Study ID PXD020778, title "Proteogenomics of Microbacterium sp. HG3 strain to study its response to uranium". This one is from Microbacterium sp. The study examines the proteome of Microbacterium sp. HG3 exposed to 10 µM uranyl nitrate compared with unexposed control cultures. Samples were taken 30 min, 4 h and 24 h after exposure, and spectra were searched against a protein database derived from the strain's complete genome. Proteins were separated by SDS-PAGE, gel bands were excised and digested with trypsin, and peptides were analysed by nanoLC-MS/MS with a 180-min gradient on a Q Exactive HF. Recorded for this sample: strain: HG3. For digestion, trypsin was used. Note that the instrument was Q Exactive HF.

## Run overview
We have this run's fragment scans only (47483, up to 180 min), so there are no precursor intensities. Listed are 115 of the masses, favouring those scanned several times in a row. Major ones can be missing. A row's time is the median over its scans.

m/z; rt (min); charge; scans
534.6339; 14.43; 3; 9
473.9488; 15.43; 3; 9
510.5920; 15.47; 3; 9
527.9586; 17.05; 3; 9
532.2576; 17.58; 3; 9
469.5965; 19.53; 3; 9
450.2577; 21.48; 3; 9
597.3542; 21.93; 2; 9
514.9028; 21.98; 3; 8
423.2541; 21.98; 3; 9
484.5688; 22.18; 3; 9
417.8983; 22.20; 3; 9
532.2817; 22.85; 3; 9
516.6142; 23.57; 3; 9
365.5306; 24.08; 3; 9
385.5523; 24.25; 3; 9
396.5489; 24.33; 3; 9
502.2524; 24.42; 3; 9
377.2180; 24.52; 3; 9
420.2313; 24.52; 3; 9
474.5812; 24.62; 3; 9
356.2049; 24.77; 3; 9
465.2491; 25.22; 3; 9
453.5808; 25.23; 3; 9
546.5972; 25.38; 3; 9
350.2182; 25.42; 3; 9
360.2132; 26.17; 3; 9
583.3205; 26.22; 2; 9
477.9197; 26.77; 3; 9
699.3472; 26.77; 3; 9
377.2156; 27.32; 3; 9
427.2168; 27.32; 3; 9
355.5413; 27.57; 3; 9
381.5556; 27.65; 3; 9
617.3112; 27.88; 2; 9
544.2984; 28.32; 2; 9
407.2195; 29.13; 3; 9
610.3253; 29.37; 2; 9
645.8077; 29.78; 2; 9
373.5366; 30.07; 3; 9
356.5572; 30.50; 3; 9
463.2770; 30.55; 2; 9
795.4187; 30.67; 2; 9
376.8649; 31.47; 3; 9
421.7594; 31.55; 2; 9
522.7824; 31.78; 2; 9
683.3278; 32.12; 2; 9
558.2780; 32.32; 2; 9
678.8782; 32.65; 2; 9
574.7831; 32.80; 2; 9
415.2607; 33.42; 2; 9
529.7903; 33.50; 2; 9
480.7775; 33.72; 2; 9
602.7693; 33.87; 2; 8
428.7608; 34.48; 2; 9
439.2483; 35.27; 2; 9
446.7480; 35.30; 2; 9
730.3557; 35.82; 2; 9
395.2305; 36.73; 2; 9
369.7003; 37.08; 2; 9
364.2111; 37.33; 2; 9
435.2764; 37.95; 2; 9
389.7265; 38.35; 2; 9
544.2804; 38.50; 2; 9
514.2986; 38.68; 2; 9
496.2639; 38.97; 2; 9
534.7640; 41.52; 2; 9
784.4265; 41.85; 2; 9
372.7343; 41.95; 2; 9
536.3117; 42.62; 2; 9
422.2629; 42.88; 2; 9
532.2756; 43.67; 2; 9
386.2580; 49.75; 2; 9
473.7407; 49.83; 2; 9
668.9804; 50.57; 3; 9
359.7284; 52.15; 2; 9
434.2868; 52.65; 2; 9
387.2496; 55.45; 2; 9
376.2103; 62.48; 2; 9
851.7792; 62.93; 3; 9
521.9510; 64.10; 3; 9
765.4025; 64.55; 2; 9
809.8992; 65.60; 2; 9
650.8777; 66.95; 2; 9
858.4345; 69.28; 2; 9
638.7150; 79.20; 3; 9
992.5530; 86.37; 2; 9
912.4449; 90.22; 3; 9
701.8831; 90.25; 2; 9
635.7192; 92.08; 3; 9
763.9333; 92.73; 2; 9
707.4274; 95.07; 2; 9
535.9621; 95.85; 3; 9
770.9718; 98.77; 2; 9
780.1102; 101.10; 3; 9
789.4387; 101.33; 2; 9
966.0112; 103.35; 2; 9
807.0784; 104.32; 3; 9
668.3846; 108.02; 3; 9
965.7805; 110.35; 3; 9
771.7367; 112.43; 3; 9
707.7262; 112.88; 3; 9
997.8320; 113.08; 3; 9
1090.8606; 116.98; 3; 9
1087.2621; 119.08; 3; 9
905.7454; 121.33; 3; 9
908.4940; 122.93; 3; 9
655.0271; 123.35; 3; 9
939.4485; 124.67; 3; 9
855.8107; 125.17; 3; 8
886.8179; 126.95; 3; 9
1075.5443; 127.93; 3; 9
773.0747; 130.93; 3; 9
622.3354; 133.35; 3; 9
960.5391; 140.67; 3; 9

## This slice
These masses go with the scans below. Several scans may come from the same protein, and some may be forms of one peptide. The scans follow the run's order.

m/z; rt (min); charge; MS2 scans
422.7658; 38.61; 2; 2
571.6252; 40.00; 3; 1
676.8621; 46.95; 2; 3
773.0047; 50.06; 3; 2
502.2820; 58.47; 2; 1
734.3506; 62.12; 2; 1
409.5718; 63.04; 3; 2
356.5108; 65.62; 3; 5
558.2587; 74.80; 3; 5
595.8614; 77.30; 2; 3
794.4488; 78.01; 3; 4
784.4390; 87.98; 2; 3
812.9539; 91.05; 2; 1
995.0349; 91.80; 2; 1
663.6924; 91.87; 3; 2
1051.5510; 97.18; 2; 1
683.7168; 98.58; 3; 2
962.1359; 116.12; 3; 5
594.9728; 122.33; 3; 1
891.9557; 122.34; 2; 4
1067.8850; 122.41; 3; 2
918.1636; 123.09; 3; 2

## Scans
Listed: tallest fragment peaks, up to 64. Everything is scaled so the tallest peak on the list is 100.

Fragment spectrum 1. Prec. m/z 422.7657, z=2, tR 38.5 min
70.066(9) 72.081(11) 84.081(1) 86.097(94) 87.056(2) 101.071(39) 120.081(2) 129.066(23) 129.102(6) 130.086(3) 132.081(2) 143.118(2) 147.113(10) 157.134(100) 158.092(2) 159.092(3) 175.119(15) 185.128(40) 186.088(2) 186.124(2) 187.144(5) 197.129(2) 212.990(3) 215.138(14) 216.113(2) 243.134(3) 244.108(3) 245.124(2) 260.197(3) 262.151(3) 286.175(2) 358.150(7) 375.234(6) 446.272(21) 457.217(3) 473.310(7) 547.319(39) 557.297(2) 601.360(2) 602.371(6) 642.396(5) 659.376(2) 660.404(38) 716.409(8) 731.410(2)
What each peak is:
ion	m/z
a2	157.134
immonium L/I	86.097
b2	185.128
y5	547.319
y6	660.404
y4	446.272
y1	175.119
internal-LT	215.138
y3	375.234
internal-LT-CO	187.144
y6-H2O	642.396
y2	262.151
internal-LTA	286.175
internal-LT-H2O	197.129
y2-NH3	245.124
y1-NH3	158.092
Assignment: AILTAISR
Confidence: 0.50
Also possible: ALLTALSR - 0.50
Mass alone cannot separate the I and L versions.
Source protein: Lrp/AsnC family transcriptional regulator (NMQ05_14955, A0ACD4B4T7, Microbacterium maritypicum)

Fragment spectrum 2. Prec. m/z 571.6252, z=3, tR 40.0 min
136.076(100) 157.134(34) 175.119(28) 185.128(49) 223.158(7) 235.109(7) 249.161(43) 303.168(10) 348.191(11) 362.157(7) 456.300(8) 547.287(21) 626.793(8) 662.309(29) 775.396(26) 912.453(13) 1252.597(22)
What each peak is:
ion	m/z
immonium Y	136.076
b2	185.128
a2	157.134
y6	662.309
y1	175.119
y7	775.396
y12	1252.597
y5	547.287
y8	912.453
b3	348.191
y12²⁺	626.793
internal-AY	235.109
Assignment: IAYIGGPEHIDTAAER
Confidence: 0.99

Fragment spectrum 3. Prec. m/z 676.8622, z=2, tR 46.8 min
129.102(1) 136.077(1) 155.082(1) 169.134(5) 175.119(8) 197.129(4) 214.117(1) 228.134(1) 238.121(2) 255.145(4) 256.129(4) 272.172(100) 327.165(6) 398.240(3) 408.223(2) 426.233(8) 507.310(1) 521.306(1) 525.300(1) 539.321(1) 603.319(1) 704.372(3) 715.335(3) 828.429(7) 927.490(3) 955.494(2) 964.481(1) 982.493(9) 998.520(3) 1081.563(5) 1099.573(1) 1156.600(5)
What each peak is:
ion	m/z
y2	272.172
b5	426.233
y1	175.119
y7	828.429
internal-PGTA	327.165
b11	1081.563
y11	1156.600
a2	169.134
internal-PGT	256.129
y2-NH3	255.145
b2	197.129
y8	927.490
y9	998.520
y6	715.335
a5	398.240
internal-PGT-H2O	238.121
b5-H2O	408.223
b6	525.300
internal-PGTAVL	539.321
internal-NV	214.117
internal-PG	155.082
internal-LN	228.134
y10	1099.573
Assignment: VPGTAVLNVDDPR
Confidence: 0.99

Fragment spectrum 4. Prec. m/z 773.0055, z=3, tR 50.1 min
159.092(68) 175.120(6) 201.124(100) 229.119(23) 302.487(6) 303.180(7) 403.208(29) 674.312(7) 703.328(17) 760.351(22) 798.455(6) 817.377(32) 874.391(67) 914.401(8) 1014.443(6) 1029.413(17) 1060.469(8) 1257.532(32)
What each peak is:
ion	m/z
a2	201.124
immonium W	159.092
y11	874.391
b11	1257.532
y10	817.377
y5	403.208
b2	229.119
y9	760.351
y8	703.328
y12	1060.469
b6	674.312
b9	1014.443
y1	175.120
Assignment: DIDSSRPQDQDWGGGGGWGGGGR
Confidence: 0.90

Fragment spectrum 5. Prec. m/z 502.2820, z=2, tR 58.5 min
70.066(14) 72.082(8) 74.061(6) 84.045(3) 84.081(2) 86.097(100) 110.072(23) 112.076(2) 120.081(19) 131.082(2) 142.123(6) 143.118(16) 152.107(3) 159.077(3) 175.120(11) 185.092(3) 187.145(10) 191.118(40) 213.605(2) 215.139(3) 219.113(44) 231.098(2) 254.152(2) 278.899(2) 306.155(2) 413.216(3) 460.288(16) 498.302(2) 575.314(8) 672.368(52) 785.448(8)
What each peak is:
ion	m/z
immonium L/I	86.097
y6	672.368
b2	219.113
a2	191.118
immonium F	120.081
y4	460.288
immonium P	70.066
y1	175.120
internal-TL-CO	187.145
y5	575.314
y7	785.448
immonium T	74.061
internal-TL	215.139
Assignment: AFLPDATLR
Confidence: 0.70
Also possible: AFLPDATIR - 0.30
Mass alone cannot separate the I and L versions.
Source protein: DUF2156 domain-containing protein (PWF71_13900, A0AAJ5V922, Microbacterium maritypicum)

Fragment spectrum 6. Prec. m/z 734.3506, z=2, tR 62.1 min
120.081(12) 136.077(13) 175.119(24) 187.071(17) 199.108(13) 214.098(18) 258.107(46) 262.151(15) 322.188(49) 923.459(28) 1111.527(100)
What each peak is:
ion	m/z
y10	1111.527
y2	322.188
b3	258.107
y8	923.459
y1	175.119
b2	187.071
immonium F	120.081
Assignment: ADAVGMNGTLTDFR
Confidence: 0.90
Source protein: Ketoacyl-ACP synthase III (NMQ05_08235, A0ACD4BAV6, Microbacterium maritypicum)

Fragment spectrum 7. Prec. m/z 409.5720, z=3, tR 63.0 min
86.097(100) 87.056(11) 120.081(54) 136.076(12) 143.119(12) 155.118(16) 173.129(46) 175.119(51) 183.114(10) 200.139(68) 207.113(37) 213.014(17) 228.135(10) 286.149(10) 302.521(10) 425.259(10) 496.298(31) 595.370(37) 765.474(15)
What each peak is:
ion	m/z
immonium L/I	86.097
a2	200.139
immonium F	120.081
y1	175.119
y5	595.370
y4	496.298
y7	765.474
a1	87.056
y3	425.259
b2	228.135
Assignment: NLSFGIVALHR
Confidence: 0.99
Source protein: Demethylmenaquinone methyltransferase (menG, A0A147EY98, Microbacterium testaceum)

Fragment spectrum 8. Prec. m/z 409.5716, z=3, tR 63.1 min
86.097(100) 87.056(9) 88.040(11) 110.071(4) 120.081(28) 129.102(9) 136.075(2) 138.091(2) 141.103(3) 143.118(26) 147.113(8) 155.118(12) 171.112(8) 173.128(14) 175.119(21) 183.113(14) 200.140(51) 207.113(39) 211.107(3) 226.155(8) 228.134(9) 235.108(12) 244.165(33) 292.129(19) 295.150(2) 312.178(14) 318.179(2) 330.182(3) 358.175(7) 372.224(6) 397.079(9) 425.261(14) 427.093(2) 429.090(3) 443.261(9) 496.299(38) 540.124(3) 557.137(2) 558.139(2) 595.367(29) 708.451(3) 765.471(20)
The same precursor as scan 7 and at about the same time. Shared peaks include that scan's b2, y1, y3, y4, y5 and y7.
What each peak is:
ion	m/z
immonium L/I	86.097
a2	200.140
internal-SF-CO	207.113
y4	496.299
y5	595.367
immonium F	120.081
internal-GI-CO	143.118
y1	175.119
y7	765.471
internal-SFG	292.129
y3	425.261
y2	312.178
internal-SF	235.108
b2	228.134
a1	87.056
internal-GI	171.112
immonium H	110.071
y6	708.451
b2-NH3	211.107
y2-NH3	295.150
internal-FGI	318.179
Assignment: NLSFGIVALHR
Confidence: 0.99
Source protein: Demethylmenaquinone methyltransferase (menG, A0A147EY98, Microbacterium testaceum)

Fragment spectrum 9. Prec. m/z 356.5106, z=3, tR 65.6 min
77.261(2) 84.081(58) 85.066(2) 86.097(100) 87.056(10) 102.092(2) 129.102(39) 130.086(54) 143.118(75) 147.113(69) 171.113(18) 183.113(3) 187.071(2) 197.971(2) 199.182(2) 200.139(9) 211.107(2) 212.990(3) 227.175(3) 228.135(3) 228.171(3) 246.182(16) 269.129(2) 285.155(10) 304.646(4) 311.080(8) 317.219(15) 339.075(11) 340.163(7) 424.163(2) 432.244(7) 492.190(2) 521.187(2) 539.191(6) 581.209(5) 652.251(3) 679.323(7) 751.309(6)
What each peak is: no ion series assigned
Assignment: unidentified

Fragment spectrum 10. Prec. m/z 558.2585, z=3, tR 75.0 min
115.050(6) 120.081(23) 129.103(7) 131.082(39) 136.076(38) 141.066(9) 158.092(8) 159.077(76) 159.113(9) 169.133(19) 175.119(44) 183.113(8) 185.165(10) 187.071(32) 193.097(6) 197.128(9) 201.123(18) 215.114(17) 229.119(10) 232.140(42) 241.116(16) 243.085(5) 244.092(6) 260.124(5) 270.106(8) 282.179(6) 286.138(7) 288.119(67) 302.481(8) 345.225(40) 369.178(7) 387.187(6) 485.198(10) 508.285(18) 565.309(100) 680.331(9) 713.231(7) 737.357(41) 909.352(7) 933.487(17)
What each peak is: no ion series assigned
Assignment: no confident match

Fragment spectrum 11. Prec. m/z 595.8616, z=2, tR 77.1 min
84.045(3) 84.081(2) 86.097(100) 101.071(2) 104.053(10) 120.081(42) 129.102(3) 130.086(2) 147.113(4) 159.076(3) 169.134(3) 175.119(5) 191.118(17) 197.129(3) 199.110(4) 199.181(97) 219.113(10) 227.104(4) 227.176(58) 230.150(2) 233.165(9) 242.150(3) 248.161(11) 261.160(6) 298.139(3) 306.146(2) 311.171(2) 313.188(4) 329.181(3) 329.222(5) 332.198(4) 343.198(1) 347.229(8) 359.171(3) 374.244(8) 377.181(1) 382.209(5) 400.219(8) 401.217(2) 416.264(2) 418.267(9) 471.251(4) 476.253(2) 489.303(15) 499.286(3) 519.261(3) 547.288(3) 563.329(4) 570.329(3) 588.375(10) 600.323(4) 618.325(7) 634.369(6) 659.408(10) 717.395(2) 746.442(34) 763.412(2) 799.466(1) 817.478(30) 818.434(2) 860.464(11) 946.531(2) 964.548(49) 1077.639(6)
What each peak is:
ion	m/z
immonium L/I	86.097
a2	199.181
b2	227.176
y10	964.548
immonium F	120.081
y8	746.442
y9	817.478
internal-FA-CO	191.118
y5	489.303
y2	248.161
internal-FA	219.113
y6	588.375
y7	659.408
y4	418.267
internal-LF-CO	233.165
b3	374.244
y3	347.229
internal-LF	261.160
y11	1077.639
y3-H2O	329.222
internal-AVAA	313.188
y1	147.113
internal-LFA	332.198
internal-ASAV	329.181
internal-AVA	242.150
y1-H2O	129.102
internal-AS	159.076
immonium K-NH3	84.081
internal-FAS	306.146
y10-H2O	946.531
y1-NH3	130.086
y2-H2O	230.150
internal-FASA	377.181
y9-H2O	799.466
internal-AAVT	343.198
Assignment: ILFASAVAAVTK
Confidence: 0.99
Source protein: Coenzyme F420-0:L-glutamate ligase (NMQ05_08385, A0ACD4BAV2, Microbacterium maritypicum)

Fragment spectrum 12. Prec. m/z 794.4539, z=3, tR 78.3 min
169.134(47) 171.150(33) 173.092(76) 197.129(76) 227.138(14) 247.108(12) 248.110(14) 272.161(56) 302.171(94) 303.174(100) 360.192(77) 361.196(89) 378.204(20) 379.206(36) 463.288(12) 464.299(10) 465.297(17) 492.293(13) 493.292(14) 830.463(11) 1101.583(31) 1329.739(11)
What each peak is: no ion series assigned
Assignment: none found

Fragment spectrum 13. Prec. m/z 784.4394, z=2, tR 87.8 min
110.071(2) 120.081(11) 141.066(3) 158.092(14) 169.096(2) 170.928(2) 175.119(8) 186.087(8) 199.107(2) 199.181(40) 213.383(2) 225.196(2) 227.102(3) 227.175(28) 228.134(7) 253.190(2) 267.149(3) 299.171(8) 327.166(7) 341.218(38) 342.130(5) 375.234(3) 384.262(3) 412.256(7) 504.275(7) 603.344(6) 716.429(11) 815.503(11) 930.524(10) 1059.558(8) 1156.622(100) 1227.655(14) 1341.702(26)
What each peak is:
ion	m/z
y10	1156.622
a2	199.181
b3	341.218
b2	227.175
y12	1341.702
y1-NH3	158.092
y11	1227.655
y7	815.503
y6	716.429
y8	930.524
internal-NA	186.087
y1	175.119
internal-INA	299.171
y9	1059.558
b4	412.256
y4	504.275
internal-IN	228.134
y5	603.344
internal-PED	342.130
a4	384.262
y3	375.234
internal-PE	227.102
internal-PE-CO	199.107
internal-AP	169.096
Assignment: LINAPEDVLVESLR
Confidence: 0.99

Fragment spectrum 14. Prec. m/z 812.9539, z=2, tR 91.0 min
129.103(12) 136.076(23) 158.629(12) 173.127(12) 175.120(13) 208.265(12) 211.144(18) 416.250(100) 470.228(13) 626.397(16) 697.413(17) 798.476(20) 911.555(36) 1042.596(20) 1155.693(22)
What each peak is:
ion	m/z
y4	416.250
y9	911.555
y11	1155.693
y8	798.476
y10	1042.596
internal-PI	211.144
y7	697.413
y6	626.397
b5	470.228
y1-H2O	129.103
Assignment: GDSPILMLTAPIPATK
Confidence: 0.90

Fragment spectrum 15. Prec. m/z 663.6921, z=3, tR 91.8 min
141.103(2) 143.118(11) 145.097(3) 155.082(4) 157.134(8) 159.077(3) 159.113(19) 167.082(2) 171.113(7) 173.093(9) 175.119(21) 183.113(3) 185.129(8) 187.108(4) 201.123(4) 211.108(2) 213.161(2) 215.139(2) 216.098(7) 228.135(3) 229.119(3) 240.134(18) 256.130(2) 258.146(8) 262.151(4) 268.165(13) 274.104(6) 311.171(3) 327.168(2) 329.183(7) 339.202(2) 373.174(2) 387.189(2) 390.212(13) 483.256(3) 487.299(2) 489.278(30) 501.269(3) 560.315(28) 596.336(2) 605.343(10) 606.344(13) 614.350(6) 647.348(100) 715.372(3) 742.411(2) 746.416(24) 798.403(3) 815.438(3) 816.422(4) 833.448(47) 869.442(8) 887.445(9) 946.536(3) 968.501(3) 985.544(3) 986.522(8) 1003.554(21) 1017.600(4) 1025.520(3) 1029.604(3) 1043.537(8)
What each peak is:
ion	m/z
y6	647.348
y8	833.448
y4	489.278
y5	560.315
y7	746.416
y10	1003.554
y1	175.119
internal-SV-CO	159.113
internal-GLS-H2O	240.134
b3-H2O	268.165
y3	390.212
internal-AV-CO	143.118
b9	887.445
b2	173.093
b11	1043.537
internal-GLS	258.146
b10	986.522
b9-H2O	869.442
internal-AV	171.113
internal-LSQ	329.183
internal-SQ	216.098
internal-SDA	274.104
b6	614.350
y2	262.151
b2-H2O	155.082
internal-SV	187.108
internal-LS	201.123
b10-H2O	968.501
y8-H2O	815.438
y9	946.536
internal-LS-H2O	183.113
internal-SA	159.077
b11-H2O	1025.520
internal-VQ	228.135
b5-H2O	483.256
y10-H2O	985.544
a2	145.097
b8-H2O	798.403
internal-LSQ-H2O	311.171
b5	501.269
b6-H2O	596.336
internal-LSDA	387.189
internal-SDAV	373.174
internal-TL	215.139
Assignment: ATLSQLSDAVGLSVSAVQSR
Confidence: 0.99
Source protein: Lrp/AsnC family transcriptional regulator (NMQ05_14955, A0ACD4B4T7, Microbacterium maritypicum)

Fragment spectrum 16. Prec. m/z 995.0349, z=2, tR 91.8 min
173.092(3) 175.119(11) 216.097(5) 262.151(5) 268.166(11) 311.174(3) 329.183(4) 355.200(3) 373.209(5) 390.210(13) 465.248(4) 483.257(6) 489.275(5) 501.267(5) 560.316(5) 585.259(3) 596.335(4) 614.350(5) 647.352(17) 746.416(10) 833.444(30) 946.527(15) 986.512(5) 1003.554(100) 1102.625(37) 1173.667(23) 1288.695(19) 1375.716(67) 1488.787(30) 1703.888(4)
Same neutral mass as scan 15, at another charge and at about the same time. Shared peaks include that scan's y3, y4, y5, y6, y7, y8, y9 and y10.
What each peak is:
ion	m/z
y10	1003.554
y14	1375.716
y11	1102.625
y15	1488.787
y8	833.444
y12	1173.667
y13	1288.695
y6	647.352
y9	946.527
y3	390.210
y1	175.119
b3-H2O	268.166
y7	746.416
b5-H2O	483.257
y2	262.151
y4	489.275
b4	373.209
internal-SQ	216.097
y5	560.316
b5	501.267
b10	986.512
b6	614.350
internal-LSQ	329.183
b6-H2O	596.335
y17	1703.888
b2	173.092
b4-H2O	355.200
internal-LSQ-H2O	311.174
Assignment: ATLSQLSDAVGLSVSAVQSR
Confidence: 0.99
Source protein: Lrp/AsnC family transcriptional regulator (NMQ05_14955, A0ACD4B4T7, Microbacterium maritypicum)

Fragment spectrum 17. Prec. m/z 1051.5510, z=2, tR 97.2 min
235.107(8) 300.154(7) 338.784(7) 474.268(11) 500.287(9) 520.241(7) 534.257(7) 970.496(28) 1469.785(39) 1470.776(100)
What each peak is:
ion	m/z
y15	1469.785
y10	970.496
y4	474.268
internal-PGFVV	500.287
b2	235.107
b5	534.257
internal-IAD	300.154
Assignment: YAIADVPGFVVPGGAVDVEAR
Confidence: 0.90

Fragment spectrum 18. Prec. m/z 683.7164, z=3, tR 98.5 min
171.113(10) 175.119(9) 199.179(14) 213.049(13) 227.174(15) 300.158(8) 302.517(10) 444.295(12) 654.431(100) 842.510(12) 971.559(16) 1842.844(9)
What each peak is:
ion	m/z
y6	654.431
y9	971.559
b2	227.174
a2	199.179
y4	444.295
y8	842.510
internal-LG	171.113
y1	175.119
internal-GLE	300.158
Assignment: ILGDNPLGQGLESTPLGIVR
Confidence: 0.90
Source protein: Coenzyme F420-0:L-glutamate ligase (NMQ05_08385, A0ACD4BAV2, Microbacterium maritypicum)

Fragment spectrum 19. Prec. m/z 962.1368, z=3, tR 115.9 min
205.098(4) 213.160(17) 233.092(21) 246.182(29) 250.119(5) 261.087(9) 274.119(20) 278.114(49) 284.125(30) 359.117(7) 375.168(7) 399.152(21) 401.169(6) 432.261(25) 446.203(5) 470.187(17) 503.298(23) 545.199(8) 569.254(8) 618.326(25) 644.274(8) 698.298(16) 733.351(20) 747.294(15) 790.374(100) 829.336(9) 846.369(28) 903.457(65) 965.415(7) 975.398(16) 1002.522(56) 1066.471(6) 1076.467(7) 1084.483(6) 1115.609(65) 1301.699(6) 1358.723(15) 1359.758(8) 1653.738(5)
What each peak is:
ion	m/z
y7	790.374
y8	903.457
y10	1115.609
y9	1002.522
b2	278.114
internal-PAD	284.125
y2	246.182
b8	846.369
y5	618.326
y3	432.261
y4	503.298
internal-PADD	399.152
y6	733.351
internal-PADDA	470.187
internal-VI	213.160
b9	975.398
y13	1358.723
b7	747.294
b2-NH3	261.087
b8-NH3	829.336
internal-PADDAV	569.254
internal-GDDA	359.117
b3	375.168
internal-DDAV	401.169
y12	1301.699
a2	250.119
b4	446.203
internal-FG	205.098
Assignment: YNPADDAVETTTTFGSVIVIGDDAWVK
Confidence: 0.99

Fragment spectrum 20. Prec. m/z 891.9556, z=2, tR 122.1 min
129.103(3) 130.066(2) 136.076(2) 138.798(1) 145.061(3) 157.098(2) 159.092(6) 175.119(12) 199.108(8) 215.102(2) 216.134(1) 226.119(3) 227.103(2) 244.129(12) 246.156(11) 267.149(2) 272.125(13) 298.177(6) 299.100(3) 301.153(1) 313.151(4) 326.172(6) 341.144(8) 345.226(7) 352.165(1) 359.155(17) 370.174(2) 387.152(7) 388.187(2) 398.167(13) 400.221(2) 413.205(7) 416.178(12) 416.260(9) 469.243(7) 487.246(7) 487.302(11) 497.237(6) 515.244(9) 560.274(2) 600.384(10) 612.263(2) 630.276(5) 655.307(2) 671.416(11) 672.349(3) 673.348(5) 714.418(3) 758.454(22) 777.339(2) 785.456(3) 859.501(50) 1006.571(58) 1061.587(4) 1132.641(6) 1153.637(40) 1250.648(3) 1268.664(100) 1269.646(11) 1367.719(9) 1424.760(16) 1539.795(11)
What each peak is:
ion	m/z
y12	1268.664
y10	1006.571
y9	859.501
y11	1153.637
y8	758.454
b4	359.155
y14	1424.760
internal-GVD	272.125
b5-H2O	398.167
b5	416.178
y1	175.119
b3	244.129
y7	671.416
y15	1539.795
y2	246.156
y5	487.302
y6	600.384
y13	1367.719
b6	515.244
y4	416.260
b4-H2O	341.144
y3	345.226
internal-DGVD	387.152
b6-H2O	497.237
b7	630.276
b3-H2O	226.119
internal-GV-CO	129.103
y12-H2O	1250.648
b2	145.061
internal-VD	215.102
b8	777.339
b7-H2O	612.263
internal-GV	157.098
a3	216.134
Assignment: SGVDGVDFFTSAIAAVAR
Confidence: 0.99

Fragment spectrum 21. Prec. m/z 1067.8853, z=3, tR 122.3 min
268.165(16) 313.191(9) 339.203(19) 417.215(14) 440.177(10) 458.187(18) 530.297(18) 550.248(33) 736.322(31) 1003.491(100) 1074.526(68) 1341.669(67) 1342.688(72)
What each peak is:
ion	m/z
y10	1003.491
y11	1074.526
y14	1341.669
y6	550.248
y7	736.322
internal-PGIA	339.203
b5-H2O	530.297
internal-IGP	268.165
b4-H2O	417.215
internal-GAAL	313.191
Assignment: SISFLLGDGAGAALIGPSETPGIAPAVWGSDGSK picked at isotope +3
Confidence: 0.60
Also possible: anything else - 0.40
Source protein: Ketoacyl-ACP synthase III (NMQ05_08235, A0ACD4BAV6, Microbacterium maritypicum), if the peptide is right

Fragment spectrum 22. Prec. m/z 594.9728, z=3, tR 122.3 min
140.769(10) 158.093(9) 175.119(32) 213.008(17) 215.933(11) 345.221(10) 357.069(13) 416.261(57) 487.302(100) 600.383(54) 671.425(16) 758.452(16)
The same neutral mass as scan 20, in a different charge state and at about the same time. Shared peaks include that scan's y1, y3, y4, y5, y6, y7 and y8.
What each peak is:
ion	m/z
y5	487.302
y4	416.261
y6	600.383
y1	175.119
y8	758.452
y7	671.425
y3	345.221
y1-NH3	158.093
Assignment: SGVDGVDFFTSAIAAVAR
Confidence: 0.90

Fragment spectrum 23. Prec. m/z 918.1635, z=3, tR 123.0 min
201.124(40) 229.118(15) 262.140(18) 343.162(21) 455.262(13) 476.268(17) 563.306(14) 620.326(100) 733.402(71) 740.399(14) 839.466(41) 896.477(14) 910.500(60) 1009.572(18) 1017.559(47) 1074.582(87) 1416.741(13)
What each peak is:
ion	m/z
y6	620.326
y11	1074.582
y7	733.402
b10	910.500
y10	1017.559
b9	839.466
internal-EV-CO	201.124
internal-DIN	343.162
b11	1009.572
y2	262.140
y4	476.268
internal-EV	229.118
b8	740.399
y5	563.306
y14	1416.741
Assignment: ALIGGQAEVAVVDINDLGGNILGSTLDK
Confidence: 0.90
Source protein: Coenzyme F420-0:L-glutamate ligase (NMQ05_08385, A0ACD4BAV2, Microbacterium maritypicum)

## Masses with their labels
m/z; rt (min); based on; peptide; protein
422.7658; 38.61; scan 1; AILTAISR (I or L uncertain); Lrp/AsnC family transcriptional regulator (A0ACD4B4T7)
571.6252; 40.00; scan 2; IAYIGGPEHIDTAAER; -
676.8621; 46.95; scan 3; VPGTAVLNVDDPR; -
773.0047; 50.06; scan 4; DIDSSRPQDQDWGGGGGWGGGGR; -
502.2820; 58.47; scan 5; AFLPDATLR (I or L uncertain); DUF2156 domain-containing protein (A0AAJ5V922)
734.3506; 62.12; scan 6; ADAVGMNGTLTDFR; Ketoacyl-ACP synthase III (A0ACD4BAV6)
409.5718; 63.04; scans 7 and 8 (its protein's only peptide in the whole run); NLSFGIVALHR; menG (rests on one peptide)
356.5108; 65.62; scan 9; unlabelled; -
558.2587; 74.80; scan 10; unlabelled; -
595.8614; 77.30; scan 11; ILFASAVAAVTK; Coenzyme F420-0:L-glutamate ligase (A0ACD4BAV2)
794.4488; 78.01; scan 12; unlabelled; -
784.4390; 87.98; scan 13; LINAPEDVLVESLR; -
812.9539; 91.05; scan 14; GDSPILMLTAPIPATK; -
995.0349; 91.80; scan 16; ATLSQLSDAVGLSVSAVQSR; Lrp/AsnC family transcriptional regulator (A0ACD4B4T7)
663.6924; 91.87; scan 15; ATLSQLSDAVGLSVSAVQSR; Lrp/AsnC family transcriptional regulator (A0ACD4B4T7)
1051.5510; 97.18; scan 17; YAIADVPGFVVPGGAVDVEAR; -
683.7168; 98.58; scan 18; ILGDNPLGQGLESTPLGIVR; Coenzyme F420-0:L-glutamate ligase (A0ACD4BAV2)
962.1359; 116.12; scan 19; YNPADDAVETTTTFGSVIVIGDDAWVK; -
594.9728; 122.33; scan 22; SGVDGVDFFTSAIAAVAR; -
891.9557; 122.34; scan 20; SGVDGVDFFTSAIAAVAR; -
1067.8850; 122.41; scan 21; SISFLLGDGAGAALIGPSETPGIAPAVWGSDGSK picked at isotope +3 (uncertain); Ketoacyl-ACP synthase III (A0ACD4BAV6), if the peptide is right
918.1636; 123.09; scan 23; ALIGGQAEVAVVDINDLGGNILGSTLDK; Coenzyme F420-0:L-glutamate ligase (A0ACD4BAV2)

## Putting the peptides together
- Scans 1, 15 and 16: 2 peptides of Lrp/AsnC family transcriptional regulator (NMQ05_14955, A0ACD4B4T7, Microbacterium maritypicum). These scans cover residues 8-15 and 19-38 of its 152 residues.
- Scans 11, 18 and 23: 3 peptides of Coenzyme F420-0:L-glutamate ligase (NMQ05_08385, A0ACD4BAV2, Microbacterium maritypicum). These scans cover residues 113-124, 174-201 and 210-229 of its 231 residues.